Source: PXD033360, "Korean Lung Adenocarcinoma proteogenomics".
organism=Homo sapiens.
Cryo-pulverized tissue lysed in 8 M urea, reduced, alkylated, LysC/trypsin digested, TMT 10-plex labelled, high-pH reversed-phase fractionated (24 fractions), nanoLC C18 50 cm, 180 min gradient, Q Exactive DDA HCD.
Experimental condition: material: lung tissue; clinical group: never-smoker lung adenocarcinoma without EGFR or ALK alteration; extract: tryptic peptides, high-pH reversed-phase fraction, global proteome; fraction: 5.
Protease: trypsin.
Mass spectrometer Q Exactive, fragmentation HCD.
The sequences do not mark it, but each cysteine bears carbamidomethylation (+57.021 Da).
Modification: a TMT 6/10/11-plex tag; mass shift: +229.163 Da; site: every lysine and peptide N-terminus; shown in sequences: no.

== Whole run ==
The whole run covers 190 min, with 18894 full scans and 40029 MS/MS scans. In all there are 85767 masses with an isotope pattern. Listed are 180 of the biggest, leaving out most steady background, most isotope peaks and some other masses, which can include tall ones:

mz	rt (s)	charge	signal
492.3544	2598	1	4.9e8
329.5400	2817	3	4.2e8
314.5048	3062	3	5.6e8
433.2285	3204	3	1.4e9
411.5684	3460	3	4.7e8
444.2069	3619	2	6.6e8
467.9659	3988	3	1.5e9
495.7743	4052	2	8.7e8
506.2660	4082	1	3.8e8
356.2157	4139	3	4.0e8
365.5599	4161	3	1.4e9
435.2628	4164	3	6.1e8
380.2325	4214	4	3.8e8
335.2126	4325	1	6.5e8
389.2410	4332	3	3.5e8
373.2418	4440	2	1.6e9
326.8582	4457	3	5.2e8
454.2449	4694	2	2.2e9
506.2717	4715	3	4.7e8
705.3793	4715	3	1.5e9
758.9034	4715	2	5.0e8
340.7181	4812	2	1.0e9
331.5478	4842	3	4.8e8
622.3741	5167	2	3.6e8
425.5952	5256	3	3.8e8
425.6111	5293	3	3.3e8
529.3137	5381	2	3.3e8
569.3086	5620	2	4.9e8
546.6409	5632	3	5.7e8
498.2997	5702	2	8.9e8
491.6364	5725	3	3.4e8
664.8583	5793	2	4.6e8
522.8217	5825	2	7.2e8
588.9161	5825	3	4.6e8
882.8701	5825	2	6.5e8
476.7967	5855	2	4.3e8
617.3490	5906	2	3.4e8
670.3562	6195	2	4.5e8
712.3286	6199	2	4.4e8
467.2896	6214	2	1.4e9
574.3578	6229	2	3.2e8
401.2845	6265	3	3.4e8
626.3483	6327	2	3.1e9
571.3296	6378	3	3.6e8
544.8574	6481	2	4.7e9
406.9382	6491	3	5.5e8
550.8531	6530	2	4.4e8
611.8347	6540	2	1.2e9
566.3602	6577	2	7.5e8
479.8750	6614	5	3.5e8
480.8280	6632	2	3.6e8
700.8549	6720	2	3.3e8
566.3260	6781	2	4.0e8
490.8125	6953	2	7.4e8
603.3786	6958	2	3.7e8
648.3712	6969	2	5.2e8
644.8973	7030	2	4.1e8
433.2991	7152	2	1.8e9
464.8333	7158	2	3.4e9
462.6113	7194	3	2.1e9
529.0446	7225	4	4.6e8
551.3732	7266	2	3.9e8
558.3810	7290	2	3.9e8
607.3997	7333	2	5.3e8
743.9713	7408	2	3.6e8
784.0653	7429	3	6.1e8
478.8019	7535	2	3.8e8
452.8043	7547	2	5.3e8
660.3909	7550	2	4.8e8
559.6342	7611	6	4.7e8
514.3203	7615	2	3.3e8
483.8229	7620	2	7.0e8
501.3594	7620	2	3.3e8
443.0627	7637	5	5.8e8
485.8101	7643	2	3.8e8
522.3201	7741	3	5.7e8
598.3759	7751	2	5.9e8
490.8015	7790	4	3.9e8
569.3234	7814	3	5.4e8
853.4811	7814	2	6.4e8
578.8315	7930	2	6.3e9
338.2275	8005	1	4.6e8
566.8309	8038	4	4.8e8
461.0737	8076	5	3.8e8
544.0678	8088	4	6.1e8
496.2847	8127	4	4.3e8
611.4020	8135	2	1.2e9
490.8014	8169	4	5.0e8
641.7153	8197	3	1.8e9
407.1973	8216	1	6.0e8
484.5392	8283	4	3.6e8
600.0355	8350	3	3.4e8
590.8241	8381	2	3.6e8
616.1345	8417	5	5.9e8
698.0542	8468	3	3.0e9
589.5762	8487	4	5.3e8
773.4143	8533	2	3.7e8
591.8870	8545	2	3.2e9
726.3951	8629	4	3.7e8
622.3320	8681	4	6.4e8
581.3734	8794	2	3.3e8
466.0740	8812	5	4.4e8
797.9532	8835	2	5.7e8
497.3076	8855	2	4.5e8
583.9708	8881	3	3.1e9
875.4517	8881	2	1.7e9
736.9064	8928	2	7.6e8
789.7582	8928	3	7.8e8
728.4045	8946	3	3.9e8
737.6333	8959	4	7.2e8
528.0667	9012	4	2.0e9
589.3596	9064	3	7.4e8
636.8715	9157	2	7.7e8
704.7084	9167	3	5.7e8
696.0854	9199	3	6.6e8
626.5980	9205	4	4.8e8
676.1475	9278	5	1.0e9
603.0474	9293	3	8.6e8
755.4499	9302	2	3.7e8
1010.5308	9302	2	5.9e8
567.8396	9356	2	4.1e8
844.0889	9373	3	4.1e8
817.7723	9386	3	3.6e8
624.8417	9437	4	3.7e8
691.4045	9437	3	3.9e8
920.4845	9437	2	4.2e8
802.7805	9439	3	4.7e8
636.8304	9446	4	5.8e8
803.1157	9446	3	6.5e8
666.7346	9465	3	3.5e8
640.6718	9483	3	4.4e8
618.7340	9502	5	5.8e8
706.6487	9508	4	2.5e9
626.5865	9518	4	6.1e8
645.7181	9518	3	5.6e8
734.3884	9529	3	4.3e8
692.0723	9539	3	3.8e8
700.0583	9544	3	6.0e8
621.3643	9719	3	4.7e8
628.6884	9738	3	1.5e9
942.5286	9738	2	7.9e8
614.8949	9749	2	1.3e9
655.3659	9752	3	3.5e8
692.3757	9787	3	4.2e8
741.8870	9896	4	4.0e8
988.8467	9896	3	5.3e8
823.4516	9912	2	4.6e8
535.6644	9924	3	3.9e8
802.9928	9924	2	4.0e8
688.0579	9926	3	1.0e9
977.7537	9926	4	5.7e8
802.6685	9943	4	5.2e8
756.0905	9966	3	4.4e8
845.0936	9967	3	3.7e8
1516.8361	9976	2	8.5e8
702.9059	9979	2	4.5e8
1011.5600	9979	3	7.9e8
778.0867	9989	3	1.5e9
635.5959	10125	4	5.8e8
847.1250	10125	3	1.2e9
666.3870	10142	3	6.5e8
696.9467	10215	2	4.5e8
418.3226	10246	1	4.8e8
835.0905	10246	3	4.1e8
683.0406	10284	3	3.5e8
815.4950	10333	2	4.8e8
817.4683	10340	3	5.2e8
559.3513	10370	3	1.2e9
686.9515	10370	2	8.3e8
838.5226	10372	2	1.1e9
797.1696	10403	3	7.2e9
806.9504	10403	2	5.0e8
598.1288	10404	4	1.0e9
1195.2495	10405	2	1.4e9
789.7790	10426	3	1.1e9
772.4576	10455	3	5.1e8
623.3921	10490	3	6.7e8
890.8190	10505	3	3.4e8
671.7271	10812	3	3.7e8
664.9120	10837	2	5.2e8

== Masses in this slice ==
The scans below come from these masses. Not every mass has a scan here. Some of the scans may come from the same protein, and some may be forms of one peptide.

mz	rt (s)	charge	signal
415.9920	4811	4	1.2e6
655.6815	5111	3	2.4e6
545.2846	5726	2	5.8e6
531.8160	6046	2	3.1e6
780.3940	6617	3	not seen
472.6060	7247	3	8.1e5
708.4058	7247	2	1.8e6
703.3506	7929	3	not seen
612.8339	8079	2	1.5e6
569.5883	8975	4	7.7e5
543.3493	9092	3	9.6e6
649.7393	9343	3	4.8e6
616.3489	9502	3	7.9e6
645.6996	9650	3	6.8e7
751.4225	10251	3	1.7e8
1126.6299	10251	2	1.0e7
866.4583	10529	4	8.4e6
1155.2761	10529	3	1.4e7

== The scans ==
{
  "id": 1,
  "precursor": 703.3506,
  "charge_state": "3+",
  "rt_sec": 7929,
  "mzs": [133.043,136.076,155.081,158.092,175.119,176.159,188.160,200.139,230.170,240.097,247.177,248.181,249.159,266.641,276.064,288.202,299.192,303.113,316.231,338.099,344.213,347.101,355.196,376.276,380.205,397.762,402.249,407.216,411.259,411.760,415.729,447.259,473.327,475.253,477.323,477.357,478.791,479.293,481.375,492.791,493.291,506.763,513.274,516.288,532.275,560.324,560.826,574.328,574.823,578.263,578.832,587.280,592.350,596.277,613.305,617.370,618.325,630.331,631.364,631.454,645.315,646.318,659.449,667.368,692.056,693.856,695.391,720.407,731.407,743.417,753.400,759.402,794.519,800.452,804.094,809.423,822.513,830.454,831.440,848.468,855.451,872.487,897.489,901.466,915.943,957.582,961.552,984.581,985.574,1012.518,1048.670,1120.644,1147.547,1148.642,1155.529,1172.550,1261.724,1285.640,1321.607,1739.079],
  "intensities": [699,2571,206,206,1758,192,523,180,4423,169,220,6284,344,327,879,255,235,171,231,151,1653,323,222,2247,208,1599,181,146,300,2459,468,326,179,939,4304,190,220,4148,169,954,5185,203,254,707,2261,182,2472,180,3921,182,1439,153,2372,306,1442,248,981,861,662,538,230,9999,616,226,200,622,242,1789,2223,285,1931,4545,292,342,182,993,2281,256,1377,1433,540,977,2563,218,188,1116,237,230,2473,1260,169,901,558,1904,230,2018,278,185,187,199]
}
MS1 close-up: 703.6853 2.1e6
Fragment assignments: 646.318 b4, 759.402 b5, 230.170 whole tag, 897.489 y8-CH4SO, 532.275 b3, 731.407 a5, 1172.550 y10-CH4SO, 175.119 y1, 344.213 b1, 613.305 y5-NH3, 1012.518 y9-CH4SO, 618.325 a4, 872.487 b6, 475.253 b2, 630.331 y5, 516.288 y4, 133.043 imm. C(cam), 1147.547 b8, 447.259 a2, 347.101 int. CDA, 743.417 y6, 288.202 y2, 158.092 y1-NH3, 1285.640 y11-CH4SO, 402.249 y3, 303.113 int. MGN
Proposed sequence: NMGNLICDAM[+15.9949]INNNLR (90%)

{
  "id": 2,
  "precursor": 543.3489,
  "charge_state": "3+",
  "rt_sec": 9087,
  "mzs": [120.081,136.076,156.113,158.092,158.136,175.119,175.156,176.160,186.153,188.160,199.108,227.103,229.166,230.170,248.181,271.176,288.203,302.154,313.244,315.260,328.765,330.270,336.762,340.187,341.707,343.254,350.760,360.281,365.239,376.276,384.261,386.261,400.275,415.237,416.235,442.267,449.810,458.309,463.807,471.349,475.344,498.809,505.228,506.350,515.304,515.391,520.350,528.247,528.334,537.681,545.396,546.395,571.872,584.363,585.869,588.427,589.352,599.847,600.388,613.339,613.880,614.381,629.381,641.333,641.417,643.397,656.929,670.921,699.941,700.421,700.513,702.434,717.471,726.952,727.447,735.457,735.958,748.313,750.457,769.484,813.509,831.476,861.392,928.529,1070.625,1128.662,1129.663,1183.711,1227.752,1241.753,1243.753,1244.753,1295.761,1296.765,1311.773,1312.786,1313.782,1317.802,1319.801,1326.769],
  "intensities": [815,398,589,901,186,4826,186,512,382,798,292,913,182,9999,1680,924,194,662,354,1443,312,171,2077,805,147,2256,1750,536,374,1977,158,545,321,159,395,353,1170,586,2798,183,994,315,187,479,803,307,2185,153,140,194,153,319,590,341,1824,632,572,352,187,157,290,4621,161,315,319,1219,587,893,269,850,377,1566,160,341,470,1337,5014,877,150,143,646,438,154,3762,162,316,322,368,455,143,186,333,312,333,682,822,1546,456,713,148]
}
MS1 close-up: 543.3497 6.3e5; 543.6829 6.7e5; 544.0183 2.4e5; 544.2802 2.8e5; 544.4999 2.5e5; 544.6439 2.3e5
Fragment assignments: 230.170 whole tag, 175.119 y1, 614.381 b7++, 928.529 y8, 463.807 b4++, 343.254 b1, 520.350 b5++, 585.869 b6++, 350.760 b2++, 702.434 y6, 315.260 a1, 643.397 y9++, 271.176 y2-NH3, 158.092 y1-NH3, 670.921 b8++, 340.187 int. PEL, 302.154 int. LMG, 458.309 y4, 589.352 y5, 1227.752 b7, 831.476 y7, 700.513 b2, 584.363 int. KPE, 641.333 int. PELMGL, 288.203 y2, 415.237 int. LMGL, 384.261 y3-NH3, 528.247 int. PELMG
Proposed sequence: LKPELMGLIR (99%)

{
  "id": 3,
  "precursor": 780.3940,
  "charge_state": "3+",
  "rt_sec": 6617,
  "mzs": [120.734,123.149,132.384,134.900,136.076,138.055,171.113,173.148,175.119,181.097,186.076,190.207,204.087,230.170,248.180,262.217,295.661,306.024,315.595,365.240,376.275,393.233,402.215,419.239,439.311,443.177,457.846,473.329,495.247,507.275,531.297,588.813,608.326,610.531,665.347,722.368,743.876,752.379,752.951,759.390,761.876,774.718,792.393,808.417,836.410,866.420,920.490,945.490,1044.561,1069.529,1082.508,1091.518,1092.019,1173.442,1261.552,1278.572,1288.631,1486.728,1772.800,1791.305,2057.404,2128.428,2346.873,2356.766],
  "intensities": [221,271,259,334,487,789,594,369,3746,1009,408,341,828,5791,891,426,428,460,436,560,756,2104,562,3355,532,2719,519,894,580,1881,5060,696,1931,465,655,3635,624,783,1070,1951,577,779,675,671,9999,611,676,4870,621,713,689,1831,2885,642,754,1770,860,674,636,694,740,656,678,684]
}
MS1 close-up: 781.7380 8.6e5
Fragment assignments: 836.410 b6, 230.170 whole tag, 531.297 y9++, 945.490 y8-NH3, 175.119 y1, 722.368 b5, 419.239 y3, 443.177 int. PTED, 393.233 b1, 759.390 y6-NH3, 608.326 b3, 507.275 b2, 1278.572 b10, 1288.631 y11-NH3, 752.379 y13++, 774.718 parent-NH3+++, 1261.552 b10-NH3, 588.813 y10++, 1486.728 y13-NH3, 808.417 a6, 665.347 b4, 743.876 y13-NH3++, 1044.561 y9-NH3, 866.420 y16++, 402.215 y3-NH3, 365.240 a1, 136.076 imm. Y
Proposed sequence: YNTGGNPTEDVSVNSRPFR (99%)

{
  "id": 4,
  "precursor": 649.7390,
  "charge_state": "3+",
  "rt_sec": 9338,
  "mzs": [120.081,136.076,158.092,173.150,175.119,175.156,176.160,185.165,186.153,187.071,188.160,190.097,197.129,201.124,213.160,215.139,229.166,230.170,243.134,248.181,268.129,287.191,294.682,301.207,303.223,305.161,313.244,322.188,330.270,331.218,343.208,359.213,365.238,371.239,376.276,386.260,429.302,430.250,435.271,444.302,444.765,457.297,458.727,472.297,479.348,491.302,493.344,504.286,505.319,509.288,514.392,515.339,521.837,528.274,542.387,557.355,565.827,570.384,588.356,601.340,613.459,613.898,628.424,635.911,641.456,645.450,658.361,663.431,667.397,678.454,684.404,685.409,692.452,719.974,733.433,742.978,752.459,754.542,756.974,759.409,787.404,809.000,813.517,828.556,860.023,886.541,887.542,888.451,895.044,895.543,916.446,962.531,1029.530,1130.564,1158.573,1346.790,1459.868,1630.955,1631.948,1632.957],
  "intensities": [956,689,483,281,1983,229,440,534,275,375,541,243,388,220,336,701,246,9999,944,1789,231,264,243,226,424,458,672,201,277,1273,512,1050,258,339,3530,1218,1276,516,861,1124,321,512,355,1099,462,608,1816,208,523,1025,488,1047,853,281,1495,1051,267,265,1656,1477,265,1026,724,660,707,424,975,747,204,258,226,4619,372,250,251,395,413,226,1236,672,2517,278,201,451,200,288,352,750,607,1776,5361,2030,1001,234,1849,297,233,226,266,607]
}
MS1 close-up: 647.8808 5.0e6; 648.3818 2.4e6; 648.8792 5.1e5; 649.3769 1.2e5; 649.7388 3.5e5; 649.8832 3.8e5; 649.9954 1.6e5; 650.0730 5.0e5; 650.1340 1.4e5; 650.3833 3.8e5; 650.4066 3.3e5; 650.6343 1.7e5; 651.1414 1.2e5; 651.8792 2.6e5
Fragment assignments: 230.170 whole tag, 962.531 y8, 175.119 y1, 493.344 b5++, 331.218 b1, 756.974 b10++, 444.302 b2, 515.339 b3, 120.081 imm. F, 435.271 y3, 628.424 b4, 635.911 b8++, 158.092 y1-NH3, 305.161 y2-NH3, 303.223 a1, 752.459 y11++, 692.452 b9++, 809.000 y12++, 813.517 b11++, 322.188 y2
Proposed sequence: TLALKPTSLELFR (99%)

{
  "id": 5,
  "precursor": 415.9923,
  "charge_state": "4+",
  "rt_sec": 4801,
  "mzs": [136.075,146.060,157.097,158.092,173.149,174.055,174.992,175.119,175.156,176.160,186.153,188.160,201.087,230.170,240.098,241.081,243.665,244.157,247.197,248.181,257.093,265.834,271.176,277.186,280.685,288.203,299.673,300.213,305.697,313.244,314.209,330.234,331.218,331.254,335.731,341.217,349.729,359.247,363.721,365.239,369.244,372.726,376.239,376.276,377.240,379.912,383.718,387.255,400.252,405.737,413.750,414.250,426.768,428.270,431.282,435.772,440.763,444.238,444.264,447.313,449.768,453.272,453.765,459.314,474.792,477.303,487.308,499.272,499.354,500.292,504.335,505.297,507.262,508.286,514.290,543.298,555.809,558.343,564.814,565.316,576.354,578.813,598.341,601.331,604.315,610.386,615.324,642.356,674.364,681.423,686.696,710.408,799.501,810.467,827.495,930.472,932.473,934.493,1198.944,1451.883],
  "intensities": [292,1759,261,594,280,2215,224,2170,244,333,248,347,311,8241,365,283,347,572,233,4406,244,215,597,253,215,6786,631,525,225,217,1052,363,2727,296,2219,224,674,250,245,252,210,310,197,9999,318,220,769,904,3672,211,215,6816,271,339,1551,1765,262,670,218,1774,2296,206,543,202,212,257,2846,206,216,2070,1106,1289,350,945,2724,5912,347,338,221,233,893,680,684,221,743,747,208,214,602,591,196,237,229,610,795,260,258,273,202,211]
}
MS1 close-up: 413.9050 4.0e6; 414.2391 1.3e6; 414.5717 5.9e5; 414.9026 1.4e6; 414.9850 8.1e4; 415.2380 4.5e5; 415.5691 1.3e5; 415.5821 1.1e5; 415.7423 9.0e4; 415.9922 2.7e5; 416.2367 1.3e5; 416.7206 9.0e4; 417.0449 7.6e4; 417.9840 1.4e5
Fragment assignments: 376.276 y1, 230.170 whole tag, 414.250 b5++, 487.308 y2-NH3, 514.290 b7++, 449.768 b6++, 504.335 y2, 314.209 b3++, 827.495 b5, 610.386 b3-NH3, 578.813 b8++, 349.729 b4++, 810.467 b5-NH3, 681.423 b4-NH3, 244.157 y2-NH3++, 440.763 b6-H2O++, 359.247 y1-NH3, 799.501 a5, 305.697 b3-NH3++, 341.217 b4-NH3++, 499.354 b2, 405.737 b5-NH3++
Proposed sequence: RLQAEAEEQK selected as M+1 (99%)

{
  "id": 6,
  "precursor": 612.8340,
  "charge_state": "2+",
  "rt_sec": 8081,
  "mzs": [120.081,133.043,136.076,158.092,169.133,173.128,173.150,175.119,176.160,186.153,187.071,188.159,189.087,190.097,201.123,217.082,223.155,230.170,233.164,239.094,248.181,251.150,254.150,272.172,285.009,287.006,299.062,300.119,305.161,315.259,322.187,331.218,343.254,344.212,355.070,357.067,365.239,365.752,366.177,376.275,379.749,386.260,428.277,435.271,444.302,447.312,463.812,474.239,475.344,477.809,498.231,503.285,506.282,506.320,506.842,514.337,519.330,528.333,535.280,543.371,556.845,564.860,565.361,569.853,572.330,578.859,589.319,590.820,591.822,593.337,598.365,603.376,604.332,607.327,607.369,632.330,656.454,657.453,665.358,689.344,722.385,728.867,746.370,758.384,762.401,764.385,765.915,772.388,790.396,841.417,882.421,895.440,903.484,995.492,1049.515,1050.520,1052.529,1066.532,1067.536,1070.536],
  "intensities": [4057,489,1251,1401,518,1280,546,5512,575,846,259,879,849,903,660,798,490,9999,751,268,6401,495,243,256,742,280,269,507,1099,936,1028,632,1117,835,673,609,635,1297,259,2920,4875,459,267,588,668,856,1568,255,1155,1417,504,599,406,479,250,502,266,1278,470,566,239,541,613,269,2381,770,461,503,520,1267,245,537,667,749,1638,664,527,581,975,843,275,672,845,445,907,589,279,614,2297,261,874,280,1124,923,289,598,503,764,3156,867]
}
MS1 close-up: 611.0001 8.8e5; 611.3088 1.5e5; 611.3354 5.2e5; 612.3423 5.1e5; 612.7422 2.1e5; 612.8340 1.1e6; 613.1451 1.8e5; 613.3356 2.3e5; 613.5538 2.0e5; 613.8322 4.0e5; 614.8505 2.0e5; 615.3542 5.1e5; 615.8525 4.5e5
Fragment assignments: 230.170 whole tag, 175.119 y1, 120.081 imm. F, 790.396 b5, 158.092 y1-NH3, 593.337 y5, 903.484 b6, 343.254 b1, 305.161 y2-NH3, 322.187 y2, 315.259 a1, 762.401 a5, 882.421 y7, 689.344 b4, 632.330 b3, 772.388 b5-H2O, 503.285 b2, 435.271 y3, 133.043 imm. C(cam), 722.385 y6
Proposed sequence: LCEGTLFR (99%)

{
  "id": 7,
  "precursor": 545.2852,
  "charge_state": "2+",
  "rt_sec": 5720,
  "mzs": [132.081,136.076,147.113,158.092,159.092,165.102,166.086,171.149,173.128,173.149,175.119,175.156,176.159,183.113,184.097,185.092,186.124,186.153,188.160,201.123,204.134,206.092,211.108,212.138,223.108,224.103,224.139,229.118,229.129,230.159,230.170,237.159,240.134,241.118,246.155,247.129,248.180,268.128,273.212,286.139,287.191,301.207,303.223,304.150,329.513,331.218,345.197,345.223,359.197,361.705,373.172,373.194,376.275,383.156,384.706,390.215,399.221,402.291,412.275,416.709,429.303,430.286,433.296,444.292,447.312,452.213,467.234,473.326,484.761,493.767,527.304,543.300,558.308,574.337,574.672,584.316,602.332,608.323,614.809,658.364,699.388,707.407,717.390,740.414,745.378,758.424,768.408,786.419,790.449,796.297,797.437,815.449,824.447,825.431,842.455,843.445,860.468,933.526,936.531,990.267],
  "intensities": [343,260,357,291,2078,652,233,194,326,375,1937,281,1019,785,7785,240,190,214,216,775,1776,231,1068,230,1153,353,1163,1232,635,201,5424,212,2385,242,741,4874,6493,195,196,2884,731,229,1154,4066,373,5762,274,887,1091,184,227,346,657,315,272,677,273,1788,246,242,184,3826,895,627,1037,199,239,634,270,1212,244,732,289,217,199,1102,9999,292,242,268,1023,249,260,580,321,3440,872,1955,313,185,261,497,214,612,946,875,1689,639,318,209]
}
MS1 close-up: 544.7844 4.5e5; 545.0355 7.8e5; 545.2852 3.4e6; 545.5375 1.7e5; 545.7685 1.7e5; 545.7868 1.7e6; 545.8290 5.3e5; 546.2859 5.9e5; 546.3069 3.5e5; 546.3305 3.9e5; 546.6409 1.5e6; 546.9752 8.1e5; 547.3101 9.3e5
Fragment assignments: none
Proposed sequence: unknown

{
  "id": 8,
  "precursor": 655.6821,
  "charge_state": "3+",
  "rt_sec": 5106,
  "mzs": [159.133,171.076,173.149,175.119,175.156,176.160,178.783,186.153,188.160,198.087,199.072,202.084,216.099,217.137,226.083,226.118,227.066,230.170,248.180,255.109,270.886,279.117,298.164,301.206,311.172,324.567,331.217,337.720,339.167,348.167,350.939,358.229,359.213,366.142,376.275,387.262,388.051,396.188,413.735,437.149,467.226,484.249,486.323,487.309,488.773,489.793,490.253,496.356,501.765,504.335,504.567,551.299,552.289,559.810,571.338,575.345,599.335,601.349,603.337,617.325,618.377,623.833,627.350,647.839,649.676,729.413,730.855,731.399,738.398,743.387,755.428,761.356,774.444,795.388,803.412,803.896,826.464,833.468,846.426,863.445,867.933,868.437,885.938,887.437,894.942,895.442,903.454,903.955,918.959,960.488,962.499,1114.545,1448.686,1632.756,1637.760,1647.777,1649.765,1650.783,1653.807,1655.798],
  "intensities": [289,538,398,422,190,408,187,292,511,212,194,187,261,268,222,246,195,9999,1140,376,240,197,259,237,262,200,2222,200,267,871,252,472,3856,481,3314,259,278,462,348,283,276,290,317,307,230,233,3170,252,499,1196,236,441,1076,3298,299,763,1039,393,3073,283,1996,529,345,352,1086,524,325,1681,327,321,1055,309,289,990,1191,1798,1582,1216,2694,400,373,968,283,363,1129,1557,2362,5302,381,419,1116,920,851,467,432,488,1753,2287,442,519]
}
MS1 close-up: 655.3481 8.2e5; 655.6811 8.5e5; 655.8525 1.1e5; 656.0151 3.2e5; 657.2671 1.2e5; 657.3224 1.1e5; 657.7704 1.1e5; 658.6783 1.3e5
Fragment assignments: 230.170 whole tag, 359.213 b1, 376.275 y1, 559.810 y7++, 490.253 b2, 603.337 b3, 846.426 b5, 331.217 a1, 618.377 y3, 731.399 b4, 833.468 y5, 504.335 y2, 803.412 y11++, 649.676 parent-NH3+++, 1114.545 b7-NH3, 575.345 a3, 729.413 y4-NH3, 501.765 b6++, 551.299 y7-NH3++, 601.349 y3-NH3, 730.855 b10++, 486.323 y2-H2O, 487.309 y2-NH3, 617.325 y8++
Proposed sequence: EMLQDRESQNQK selected as M+1 (99%)

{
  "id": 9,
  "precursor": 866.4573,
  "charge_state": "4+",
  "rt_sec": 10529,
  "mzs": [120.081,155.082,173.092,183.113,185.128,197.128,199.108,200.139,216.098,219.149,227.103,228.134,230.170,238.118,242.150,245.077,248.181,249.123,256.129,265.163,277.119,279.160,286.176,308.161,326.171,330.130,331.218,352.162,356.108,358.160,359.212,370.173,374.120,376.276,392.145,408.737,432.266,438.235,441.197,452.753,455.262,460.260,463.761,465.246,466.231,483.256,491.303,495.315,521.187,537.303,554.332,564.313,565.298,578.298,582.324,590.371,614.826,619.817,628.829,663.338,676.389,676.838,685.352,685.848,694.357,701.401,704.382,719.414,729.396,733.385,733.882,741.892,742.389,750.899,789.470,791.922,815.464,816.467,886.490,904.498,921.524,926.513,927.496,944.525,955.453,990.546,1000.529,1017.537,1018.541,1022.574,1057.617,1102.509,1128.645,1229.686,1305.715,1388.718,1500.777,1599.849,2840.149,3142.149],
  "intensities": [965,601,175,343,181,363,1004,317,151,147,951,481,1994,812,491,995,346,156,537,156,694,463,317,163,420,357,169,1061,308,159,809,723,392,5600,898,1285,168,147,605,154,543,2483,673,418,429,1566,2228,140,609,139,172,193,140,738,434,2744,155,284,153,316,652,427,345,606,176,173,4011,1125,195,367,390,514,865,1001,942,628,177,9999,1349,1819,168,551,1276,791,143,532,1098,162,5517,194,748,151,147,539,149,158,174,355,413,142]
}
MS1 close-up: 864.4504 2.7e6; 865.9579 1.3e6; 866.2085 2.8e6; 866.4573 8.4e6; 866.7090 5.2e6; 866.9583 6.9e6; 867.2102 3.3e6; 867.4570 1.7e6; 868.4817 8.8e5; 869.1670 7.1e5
Fragment assignments: 816.467 y5, 376.276 y1, 1018.541 b7, 704.382 b4, 590.371 y3, 460.260 b2, 491.303 y2, 230.170 whole tag, 904.498 b6, 483.256 int. PGTNL, 886.490 b6-H2O, 408.737 y5++, 927.496 y6-NH3, 719.414 y4, 1000.529 b7-H2O, 199.108 int. TP, 245.077 int. ED, 120.081 imm. F, 227.103 int. PE, 392.145 int. FED, 238.118 int. PGT-H2O, 359.212 b1, 944.525 y6, 1057.617 y7, 370.173 int. NPGT, 277.119 int. FE, 463.761 y6-H2O++, 676.389 a4, 521.187 int. FEDE, 441.197 int. PEVD, 155.082 int. PG, 926.513 y6-H2O, 1229.686 y9, 256.129 int. PGT, 990.546 a7, 242.150 int. LQ, 228.134 int. NL, 582.324 int. PGTNLV, 326.171 int. PEV, 374.120 int. EDE, 1599.849 b13, 286.176 int. ITA, 200.139 int. NL-CO, 356.108 int. EDE-H2O, 185.128 int. AL, 173.092 int. TA, 1500.777 b12, 701.401 y4-H2O, 331.218 a1, 432.266 a2, 308.161 int. PEV-H2O, 358.160 int. DEI, 249.123 int. FE-CO, 216.098 int. TN, 1128.645 y8
Proposed sequence: ETPFLSNPGTNLVFEDEITALQPEVDK selected as M+1 (99%)

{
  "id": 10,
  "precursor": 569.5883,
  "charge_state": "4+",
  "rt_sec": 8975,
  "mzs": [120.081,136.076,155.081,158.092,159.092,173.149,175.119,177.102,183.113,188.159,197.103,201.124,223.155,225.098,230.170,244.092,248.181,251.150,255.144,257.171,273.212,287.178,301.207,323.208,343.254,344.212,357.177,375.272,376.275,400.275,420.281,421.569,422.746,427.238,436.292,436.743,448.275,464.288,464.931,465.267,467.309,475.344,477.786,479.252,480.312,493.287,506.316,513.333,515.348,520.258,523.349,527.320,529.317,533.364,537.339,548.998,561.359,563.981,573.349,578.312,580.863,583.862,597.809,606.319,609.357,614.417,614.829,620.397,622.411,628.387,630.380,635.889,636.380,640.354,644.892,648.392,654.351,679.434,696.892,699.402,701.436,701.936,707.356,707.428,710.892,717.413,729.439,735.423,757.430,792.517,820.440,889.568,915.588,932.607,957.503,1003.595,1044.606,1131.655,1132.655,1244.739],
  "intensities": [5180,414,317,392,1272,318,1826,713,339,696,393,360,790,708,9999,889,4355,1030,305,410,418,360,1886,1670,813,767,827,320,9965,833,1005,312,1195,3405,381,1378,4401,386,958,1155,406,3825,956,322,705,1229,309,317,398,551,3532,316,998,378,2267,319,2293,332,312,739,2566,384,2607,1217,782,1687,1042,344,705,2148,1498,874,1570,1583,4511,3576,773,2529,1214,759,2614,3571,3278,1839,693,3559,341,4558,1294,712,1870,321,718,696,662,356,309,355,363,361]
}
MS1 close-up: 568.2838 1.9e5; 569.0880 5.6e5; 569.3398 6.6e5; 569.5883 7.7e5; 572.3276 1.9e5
Fragment assignments: 230.170 whole tag, 376.275 y1, 120.081 imm. F, 735.423 b5, 644.892 y9++, 448.275 b2, 648.392 b4, 701.936 y10++ M+1, 717.413 b5-H2O, 523.349 y7++, 701.436 y10++, 580.863 y8++, 561.359 b3, 301.207 b1, 707.428 a5, 614.417 y3-NH3, 636.380 y9-NH3++, 630.380 b4-H2O, 436.743 b6++, 493.287 b7++, 606.319 b9-NH3++, 614.829 b9++, 251.150 int. HL, 420.281 a2, 244.092 int. QD, 635.889 y9-H2O++, 357.177 int. LQD, 223.155 int. HL-CO, 609.357 y14+++, 915.588 y6-NH3, 225.098 int. SH, 932.607 y6, 273.212 a1, 515.348 y2-NH3, 197.103 int. SH-CO, 533.364 a3, 201.124 int. LS, 620.397 a4, 183.113 int. LS-H2O
Proposed sequence: AFLSSHLQDLSTIVRK selected as M+2 (90%)

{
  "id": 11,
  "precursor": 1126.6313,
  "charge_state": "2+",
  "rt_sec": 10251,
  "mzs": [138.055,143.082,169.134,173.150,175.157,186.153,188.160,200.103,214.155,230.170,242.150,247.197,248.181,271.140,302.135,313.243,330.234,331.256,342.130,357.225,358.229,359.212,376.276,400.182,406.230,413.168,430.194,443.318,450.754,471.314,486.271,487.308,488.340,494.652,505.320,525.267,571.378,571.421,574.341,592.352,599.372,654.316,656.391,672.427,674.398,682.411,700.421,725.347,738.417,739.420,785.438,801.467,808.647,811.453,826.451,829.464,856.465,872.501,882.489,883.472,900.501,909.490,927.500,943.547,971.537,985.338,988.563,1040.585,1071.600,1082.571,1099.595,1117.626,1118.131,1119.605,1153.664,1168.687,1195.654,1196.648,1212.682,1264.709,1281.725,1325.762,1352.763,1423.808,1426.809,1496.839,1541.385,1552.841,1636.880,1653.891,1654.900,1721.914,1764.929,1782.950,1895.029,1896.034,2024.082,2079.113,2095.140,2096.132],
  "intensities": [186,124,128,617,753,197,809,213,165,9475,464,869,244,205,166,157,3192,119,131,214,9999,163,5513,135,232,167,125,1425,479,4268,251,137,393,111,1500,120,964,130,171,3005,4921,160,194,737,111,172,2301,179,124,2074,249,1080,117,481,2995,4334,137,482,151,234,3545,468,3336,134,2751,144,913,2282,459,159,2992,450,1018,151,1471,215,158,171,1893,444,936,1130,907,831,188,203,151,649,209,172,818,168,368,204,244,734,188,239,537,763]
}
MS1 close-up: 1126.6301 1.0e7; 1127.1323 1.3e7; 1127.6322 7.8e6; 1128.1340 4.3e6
Fragment assignments: 358.229 b1, 230.170 whole tag, 376.276 y1, 599.372 b3, 829.464 b5, 471.314 b2, 900.501 b6, 927.500 y6, 330.234 a1, 592.352 y3, 826.451 y5, 1099.595 b8, 971.537 b7, 700.421 b4, 1040.585 y7, 739.420 y4, 1212.682 b9, 505.320 y2, 1153.664 y8, 443.318 a2, 1325.762 b10, 801.467 a5, 1118.131 parent-H2O++ M+1, 571.378 a3, 1281.725 y9, 1352.763 y10, 1423.808 y11, 672.427 a4, 1552.841 y12, 872.501 a6, 811.453 b5-H2O, 909.490 y6-H2O, 242.150 int. IQ, 1071.600 a8, 1117.626 parent-H2O++, 1264.709 y9-NH3, 1764.929 y14-NH3, 1895.029 y15, 883.472 b6-NH3, 200.103 int. AQ, 271.140 int. AAQ, 1426.809 b11, 682.411 b4-H2O, 1653.891 y13, 1196.648 b9-NH3 M+1, 574.341 y3-H2O, 302.135 int. TEA, 214.155 int. IQ-CO, 1082.571 b8-NH3, 1195.654 b9-NH3, 882.489 b6-H2O, 487.308 y2-H2O, 400.182 int. EAAQ, 943.547 a7, 430.194 int. QTEA, 143.082 int. AA
Proposed sequence: QIQTEAAQLLTSFSEK (99%)

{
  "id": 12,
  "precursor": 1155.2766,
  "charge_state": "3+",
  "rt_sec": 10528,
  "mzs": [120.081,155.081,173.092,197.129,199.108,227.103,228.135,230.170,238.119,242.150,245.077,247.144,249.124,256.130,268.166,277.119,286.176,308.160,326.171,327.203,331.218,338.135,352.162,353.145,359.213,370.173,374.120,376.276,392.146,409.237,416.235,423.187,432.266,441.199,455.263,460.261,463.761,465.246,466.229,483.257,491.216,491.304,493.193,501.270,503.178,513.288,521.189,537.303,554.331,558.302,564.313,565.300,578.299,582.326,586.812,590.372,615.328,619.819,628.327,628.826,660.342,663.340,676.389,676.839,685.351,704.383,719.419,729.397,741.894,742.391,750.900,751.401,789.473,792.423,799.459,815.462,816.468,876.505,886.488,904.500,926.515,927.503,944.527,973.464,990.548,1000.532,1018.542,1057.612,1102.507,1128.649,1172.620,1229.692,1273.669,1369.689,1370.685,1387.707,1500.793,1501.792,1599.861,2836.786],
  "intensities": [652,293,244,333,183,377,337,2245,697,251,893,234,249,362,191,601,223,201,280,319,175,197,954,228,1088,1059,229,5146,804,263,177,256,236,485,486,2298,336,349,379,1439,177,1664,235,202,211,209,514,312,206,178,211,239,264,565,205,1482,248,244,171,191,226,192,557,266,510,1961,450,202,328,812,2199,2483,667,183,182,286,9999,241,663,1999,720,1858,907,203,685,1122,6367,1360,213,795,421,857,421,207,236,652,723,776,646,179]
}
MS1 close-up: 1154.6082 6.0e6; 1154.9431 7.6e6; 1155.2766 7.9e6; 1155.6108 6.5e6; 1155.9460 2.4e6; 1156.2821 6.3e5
Fragment assignments: 816.468 y5, 1018.542 b7, 376.276 y1, 460.261 b2, 230.170 whole tag, 904.500 b6, 704.383 b4, 927.503 y6-NH3, 491.304 y2, 590.372 y3, 483.257 int. PGTNL, 1057.612 y7, 1000.532 b7-H2O, 359.213 b1, 370.173 int. NPGT, 944.527 y6, 245.077 int. ED, 1229.692 y9, 392.146 int. FED, 1128.649 y8, 1501.792 y25++, 1500.793 b12, 926.515 y6-H2O, 238.119 int. PGT-H2O, 990.548 a7, 886.488 b6-H2O, 1387.707 b11, 120.081 imm. F, 1599.861 b13, 277.119 int. FE, 582.326 int. PGTNLV, 676.389 a4, 521.189 int. FEDE, 441.199 int. PEVD, 719.419 y4, 1172.620 b9, 1273.669 b10, 227.103 int. PE, 256.130 int. PGT, 228.135 int. NL, 463.761 y6-H2O++, 327.203 int. NLV, 155.081 int. PG, 326.171 int. PEV, 242.150 int. LQ, 249.124 int. FE-CO, 173.092 int. TA, 876.505 a6, 432.266 a2, 1370.685 b11-NH3, 247.144 int. VF, 374.120 int. EDE, 286.176 int. ITA, 1369.689 b11-H2O, 308.160 int. PEV-H2O, 268.166 int. ITA-H2O, 199.108 int. TP, 799.459 b5-H2O, 491.216 int. VFED, 331.218 a1
Proposed sequence: ETPFLSNPGTNLVFEDEITALQPEVDK selected as M+2 (99%)

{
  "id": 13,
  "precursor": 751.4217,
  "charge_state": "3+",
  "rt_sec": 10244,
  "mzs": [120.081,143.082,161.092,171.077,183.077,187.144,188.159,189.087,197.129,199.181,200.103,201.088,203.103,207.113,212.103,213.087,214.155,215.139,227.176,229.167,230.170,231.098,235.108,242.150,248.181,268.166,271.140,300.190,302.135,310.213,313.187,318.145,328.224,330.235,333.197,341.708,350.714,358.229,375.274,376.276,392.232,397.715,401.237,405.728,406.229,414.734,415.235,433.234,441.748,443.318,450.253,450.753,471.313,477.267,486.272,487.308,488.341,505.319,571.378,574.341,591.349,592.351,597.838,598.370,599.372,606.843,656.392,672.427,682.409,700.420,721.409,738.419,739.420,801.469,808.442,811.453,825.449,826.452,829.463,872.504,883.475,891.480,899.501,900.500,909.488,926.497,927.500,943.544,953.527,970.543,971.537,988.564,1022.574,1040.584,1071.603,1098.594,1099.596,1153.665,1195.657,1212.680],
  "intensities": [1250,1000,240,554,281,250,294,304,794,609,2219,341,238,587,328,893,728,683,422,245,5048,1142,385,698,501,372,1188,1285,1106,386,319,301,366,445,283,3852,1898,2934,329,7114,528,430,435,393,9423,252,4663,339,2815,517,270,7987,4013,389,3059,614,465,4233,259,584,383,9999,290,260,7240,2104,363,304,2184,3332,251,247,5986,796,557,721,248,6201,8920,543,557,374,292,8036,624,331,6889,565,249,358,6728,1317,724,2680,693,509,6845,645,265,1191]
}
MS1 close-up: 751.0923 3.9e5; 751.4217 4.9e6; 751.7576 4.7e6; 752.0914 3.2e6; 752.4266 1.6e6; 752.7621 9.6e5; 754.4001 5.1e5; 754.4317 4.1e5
Same neutral mass as scan 11, in a different charge state and at about the same time. Shared peaks include that scan's y1, y2, y3, y4, y5, y6, y7 and y8.
Fragment assignments: 592.351 y3, 829.463 b5, 900.500 b6, 599.372 b3, 376.276 y1, 927.500 y6, 1099.596 b8, 971.537 b7, 826.452 y5, 739.420 y4, 230.170 whole tag, 505.319 y2, 471.313 b2, 700.420 b4, 358.229 b1, 1040.584 y7, 200.103 int. AQ, 682.409 b4-H2O, 120.081 imm. F, 1212.680 b9, 271.140 int. AAQ, 231.098 int. TE, 302.135 int. TEA, 143.082 int. AA, 213.087 int. TE-H2O, 801.469 a5, 197.129 int. LT-H2O, 214.155 int. IQ-CO, 1022.574 y7-H2O, 811.453 b5-H2O, 242.150 int. IQ, 1071.603 a8, 215.139 int. LT, 1153.665 y8, 909.488 y6-H2O, 487.308 y2-H2O, 199.181 int. LL-CO, 207.113 int. SF-CO, 574.341 y3-H2O, 943.544 a7, 883.475 b6-NH3, 808.442 y5-H2O, 171.077 int. TS-H2O, 872.504 a6, 443.318 a2, 330.235 a1, 227.176 int. LL, 310.213 int. LLT-H2O, 235.108 int. SF, 891.480 y14++, 328.224 int. LLT, 201.088 int. EA, 313.187 int. AQL, 189.087 int. TS, 672.427 a4, 183.077 int. EA-H2O, 1195.657 b9-NH3, 571.378 a3, 721.409 y4-H2O, 187.144 int. LT-CO, 953.527 b7-H2O, 161.092 int. TS-CO, 203.103 int. TE-CO
Proposed sequence: QIQTEAAQLLTSFSEK (99%)

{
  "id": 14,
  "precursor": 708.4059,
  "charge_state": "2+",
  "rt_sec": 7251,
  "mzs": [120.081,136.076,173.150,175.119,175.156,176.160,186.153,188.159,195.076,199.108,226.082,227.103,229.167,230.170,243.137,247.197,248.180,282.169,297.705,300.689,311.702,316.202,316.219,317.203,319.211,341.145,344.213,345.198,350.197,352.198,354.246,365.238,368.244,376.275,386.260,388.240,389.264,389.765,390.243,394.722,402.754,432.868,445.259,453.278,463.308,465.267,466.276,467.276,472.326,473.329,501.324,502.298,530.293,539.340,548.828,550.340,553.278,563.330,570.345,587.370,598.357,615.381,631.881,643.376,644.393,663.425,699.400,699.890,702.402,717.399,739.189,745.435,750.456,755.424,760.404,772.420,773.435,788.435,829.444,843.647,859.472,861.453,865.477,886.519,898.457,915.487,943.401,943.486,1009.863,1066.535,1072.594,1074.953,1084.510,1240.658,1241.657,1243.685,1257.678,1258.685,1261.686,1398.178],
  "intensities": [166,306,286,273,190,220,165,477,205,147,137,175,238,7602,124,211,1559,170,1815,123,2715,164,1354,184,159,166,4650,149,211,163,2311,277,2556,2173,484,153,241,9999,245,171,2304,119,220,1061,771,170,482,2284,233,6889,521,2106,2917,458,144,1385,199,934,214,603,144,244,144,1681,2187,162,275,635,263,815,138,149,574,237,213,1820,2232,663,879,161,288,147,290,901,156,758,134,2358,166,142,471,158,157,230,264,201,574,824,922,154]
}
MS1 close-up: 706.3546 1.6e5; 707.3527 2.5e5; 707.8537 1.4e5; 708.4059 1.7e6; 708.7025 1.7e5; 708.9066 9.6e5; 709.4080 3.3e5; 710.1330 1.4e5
Fragment assignments: 230.170 whole tag, 473.329 y2, 344.213 b1, 530.293 b2, 943.486 b6, 773.435 y5, 644.393 y4, 376.275 y1, 502.298 a2, 772.420 b4, 643.376 b3, 316.219 a1, 886.519 y6, 829.444 b5, 915.487 a6, 699.890 parent-NH3++, 587.370 y3, 1072.594 y7, 699.400 parent-H2O++, 615.381 a3, 755.424 y5-H2O, 570.345 y3-NH3
Proposed sequence: NWIEGNPK (99%)

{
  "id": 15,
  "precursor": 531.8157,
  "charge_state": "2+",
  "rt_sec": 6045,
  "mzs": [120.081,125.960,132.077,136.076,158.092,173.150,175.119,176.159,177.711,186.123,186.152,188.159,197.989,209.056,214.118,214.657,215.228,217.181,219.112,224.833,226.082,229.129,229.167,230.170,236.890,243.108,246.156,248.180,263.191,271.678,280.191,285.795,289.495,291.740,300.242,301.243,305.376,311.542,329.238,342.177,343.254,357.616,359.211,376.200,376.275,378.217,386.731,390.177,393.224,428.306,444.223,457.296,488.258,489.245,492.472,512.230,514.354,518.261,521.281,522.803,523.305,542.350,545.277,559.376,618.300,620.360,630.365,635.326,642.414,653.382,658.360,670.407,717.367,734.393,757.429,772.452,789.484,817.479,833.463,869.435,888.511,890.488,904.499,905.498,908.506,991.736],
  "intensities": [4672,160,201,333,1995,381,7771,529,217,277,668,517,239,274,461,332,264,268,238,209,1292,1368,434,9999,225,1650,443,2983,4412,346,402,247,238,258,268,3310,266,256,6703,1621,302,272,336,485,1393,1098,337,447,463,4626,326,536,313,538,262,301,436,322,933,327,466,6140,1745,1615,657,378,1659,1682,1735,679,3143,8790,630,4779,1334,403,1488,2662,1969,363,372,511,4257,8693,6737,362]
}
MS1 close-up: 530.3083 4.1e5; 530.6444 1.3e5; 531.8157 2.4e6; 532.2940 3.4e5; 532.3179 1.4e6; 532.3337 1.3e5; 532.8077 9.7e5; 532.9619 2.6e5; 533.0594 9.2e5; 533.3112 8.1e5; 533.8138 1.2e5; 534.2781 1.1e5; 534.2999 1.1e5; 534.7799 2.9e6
Fragment assignments: 230.170 whole tag, 670.407 b4, 175.119 y1, 329.238 b1, 542.350 b3, 734.393 y6, 120.081 imm. F, 428.306 b2, 301.243 a1, 817.479 b5, 158.092 y1-NH3, 642.414 a4, 635.326 y5, 243.108 int. NQ, 342.177 int. VNQ, 789.484 a5, 229.129 y2-NH3, 521.281 y4, 653.382 b4-NH3, 618.300 y5-NH3, 717.367 y6-NH3, 489.245 int. VNQF, 376.200 y3-NH3, 523.305 parent-NH3++, 393.224 y3, 214.118 int. VN, 390.177 int. NQF, 246.156 y2, 514.354 a3, 888.511 b6, 186.123 int. VN-CO, 219.112 int. FA
Proposed sequence: VVNQFAR (99%)

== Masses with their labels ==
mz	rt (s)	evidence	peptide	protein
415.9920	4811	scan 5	RLQAEAEEQK selected as M+1	LMO7
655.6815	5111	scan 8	EMLQDRESQNQK selected as M+1	LMO7
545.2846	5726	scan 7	unassigned	-
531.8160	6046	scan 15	VVNQFAR	MIPEP
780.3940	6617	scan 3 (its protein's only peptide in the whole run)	YNTGGNPTEDVSVNSRPFR	FYB1 (rests on one peptide)
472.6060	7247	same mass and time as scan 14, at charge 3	NWIEGNPK	RIGI
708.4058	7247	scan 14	NWIEGNPK	RIGI
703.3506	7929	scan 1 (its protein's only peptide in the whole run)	NMGNLICDAM[+15.9949]INNNLR	NT5E (rests on one peptide)
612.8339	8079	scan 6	LCEGTLFR	ELMO3
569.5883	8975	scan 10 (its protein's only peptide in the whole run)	AFLSSHLQDLSTIVRK selected as M+2	COL15A1 (rests on one peptide)
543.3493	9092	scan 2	LKPELMGLIR	ELMO3
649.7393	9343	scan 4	TLALKPTSLELFR	ELMO3
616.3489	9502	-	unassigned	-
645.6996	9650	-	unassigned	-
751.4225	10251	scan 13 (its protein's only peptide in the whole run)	QIQTEAAQLLTSFSEK	RMDN1 (rests on one peptide)
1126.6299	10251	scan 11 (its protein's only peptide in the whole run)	QIQTEAAQLLTSFSEK	RMDN1 (rests on one peptide)
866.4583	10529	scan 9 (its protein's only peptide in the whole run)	ETPFLSNPGTNLVFEDEITALQPEVDK selected as M+1	NT5E (rests on one peptide)
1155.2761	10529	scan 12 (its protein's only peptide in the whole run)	ETPFLSNPGTNLVFEDEITALQPEVDK selected as M+2	NT5E (rests on one peptide)

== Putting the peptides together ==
- Scans 1, 9 and 12: 2 peptides of 5'-nucleotidase (NT5E, P21589). These scans cover residues 180-206 and 359-374 of its 574 residues.
- Scans 2, 4 and 6: 3 peptides of Engulfment and cell motility protein 3 (ELMO3, Q96BJ8). These scans cover residues 478-490, 527-536 and 543-550 of its 720 residues.
- Scans 5 and 8: 2 peptides of LIM domain only protein 7 (LMO7, Q8WWI1). These scans cover residues 783-794 and 1362-1371 of its 1683 residues.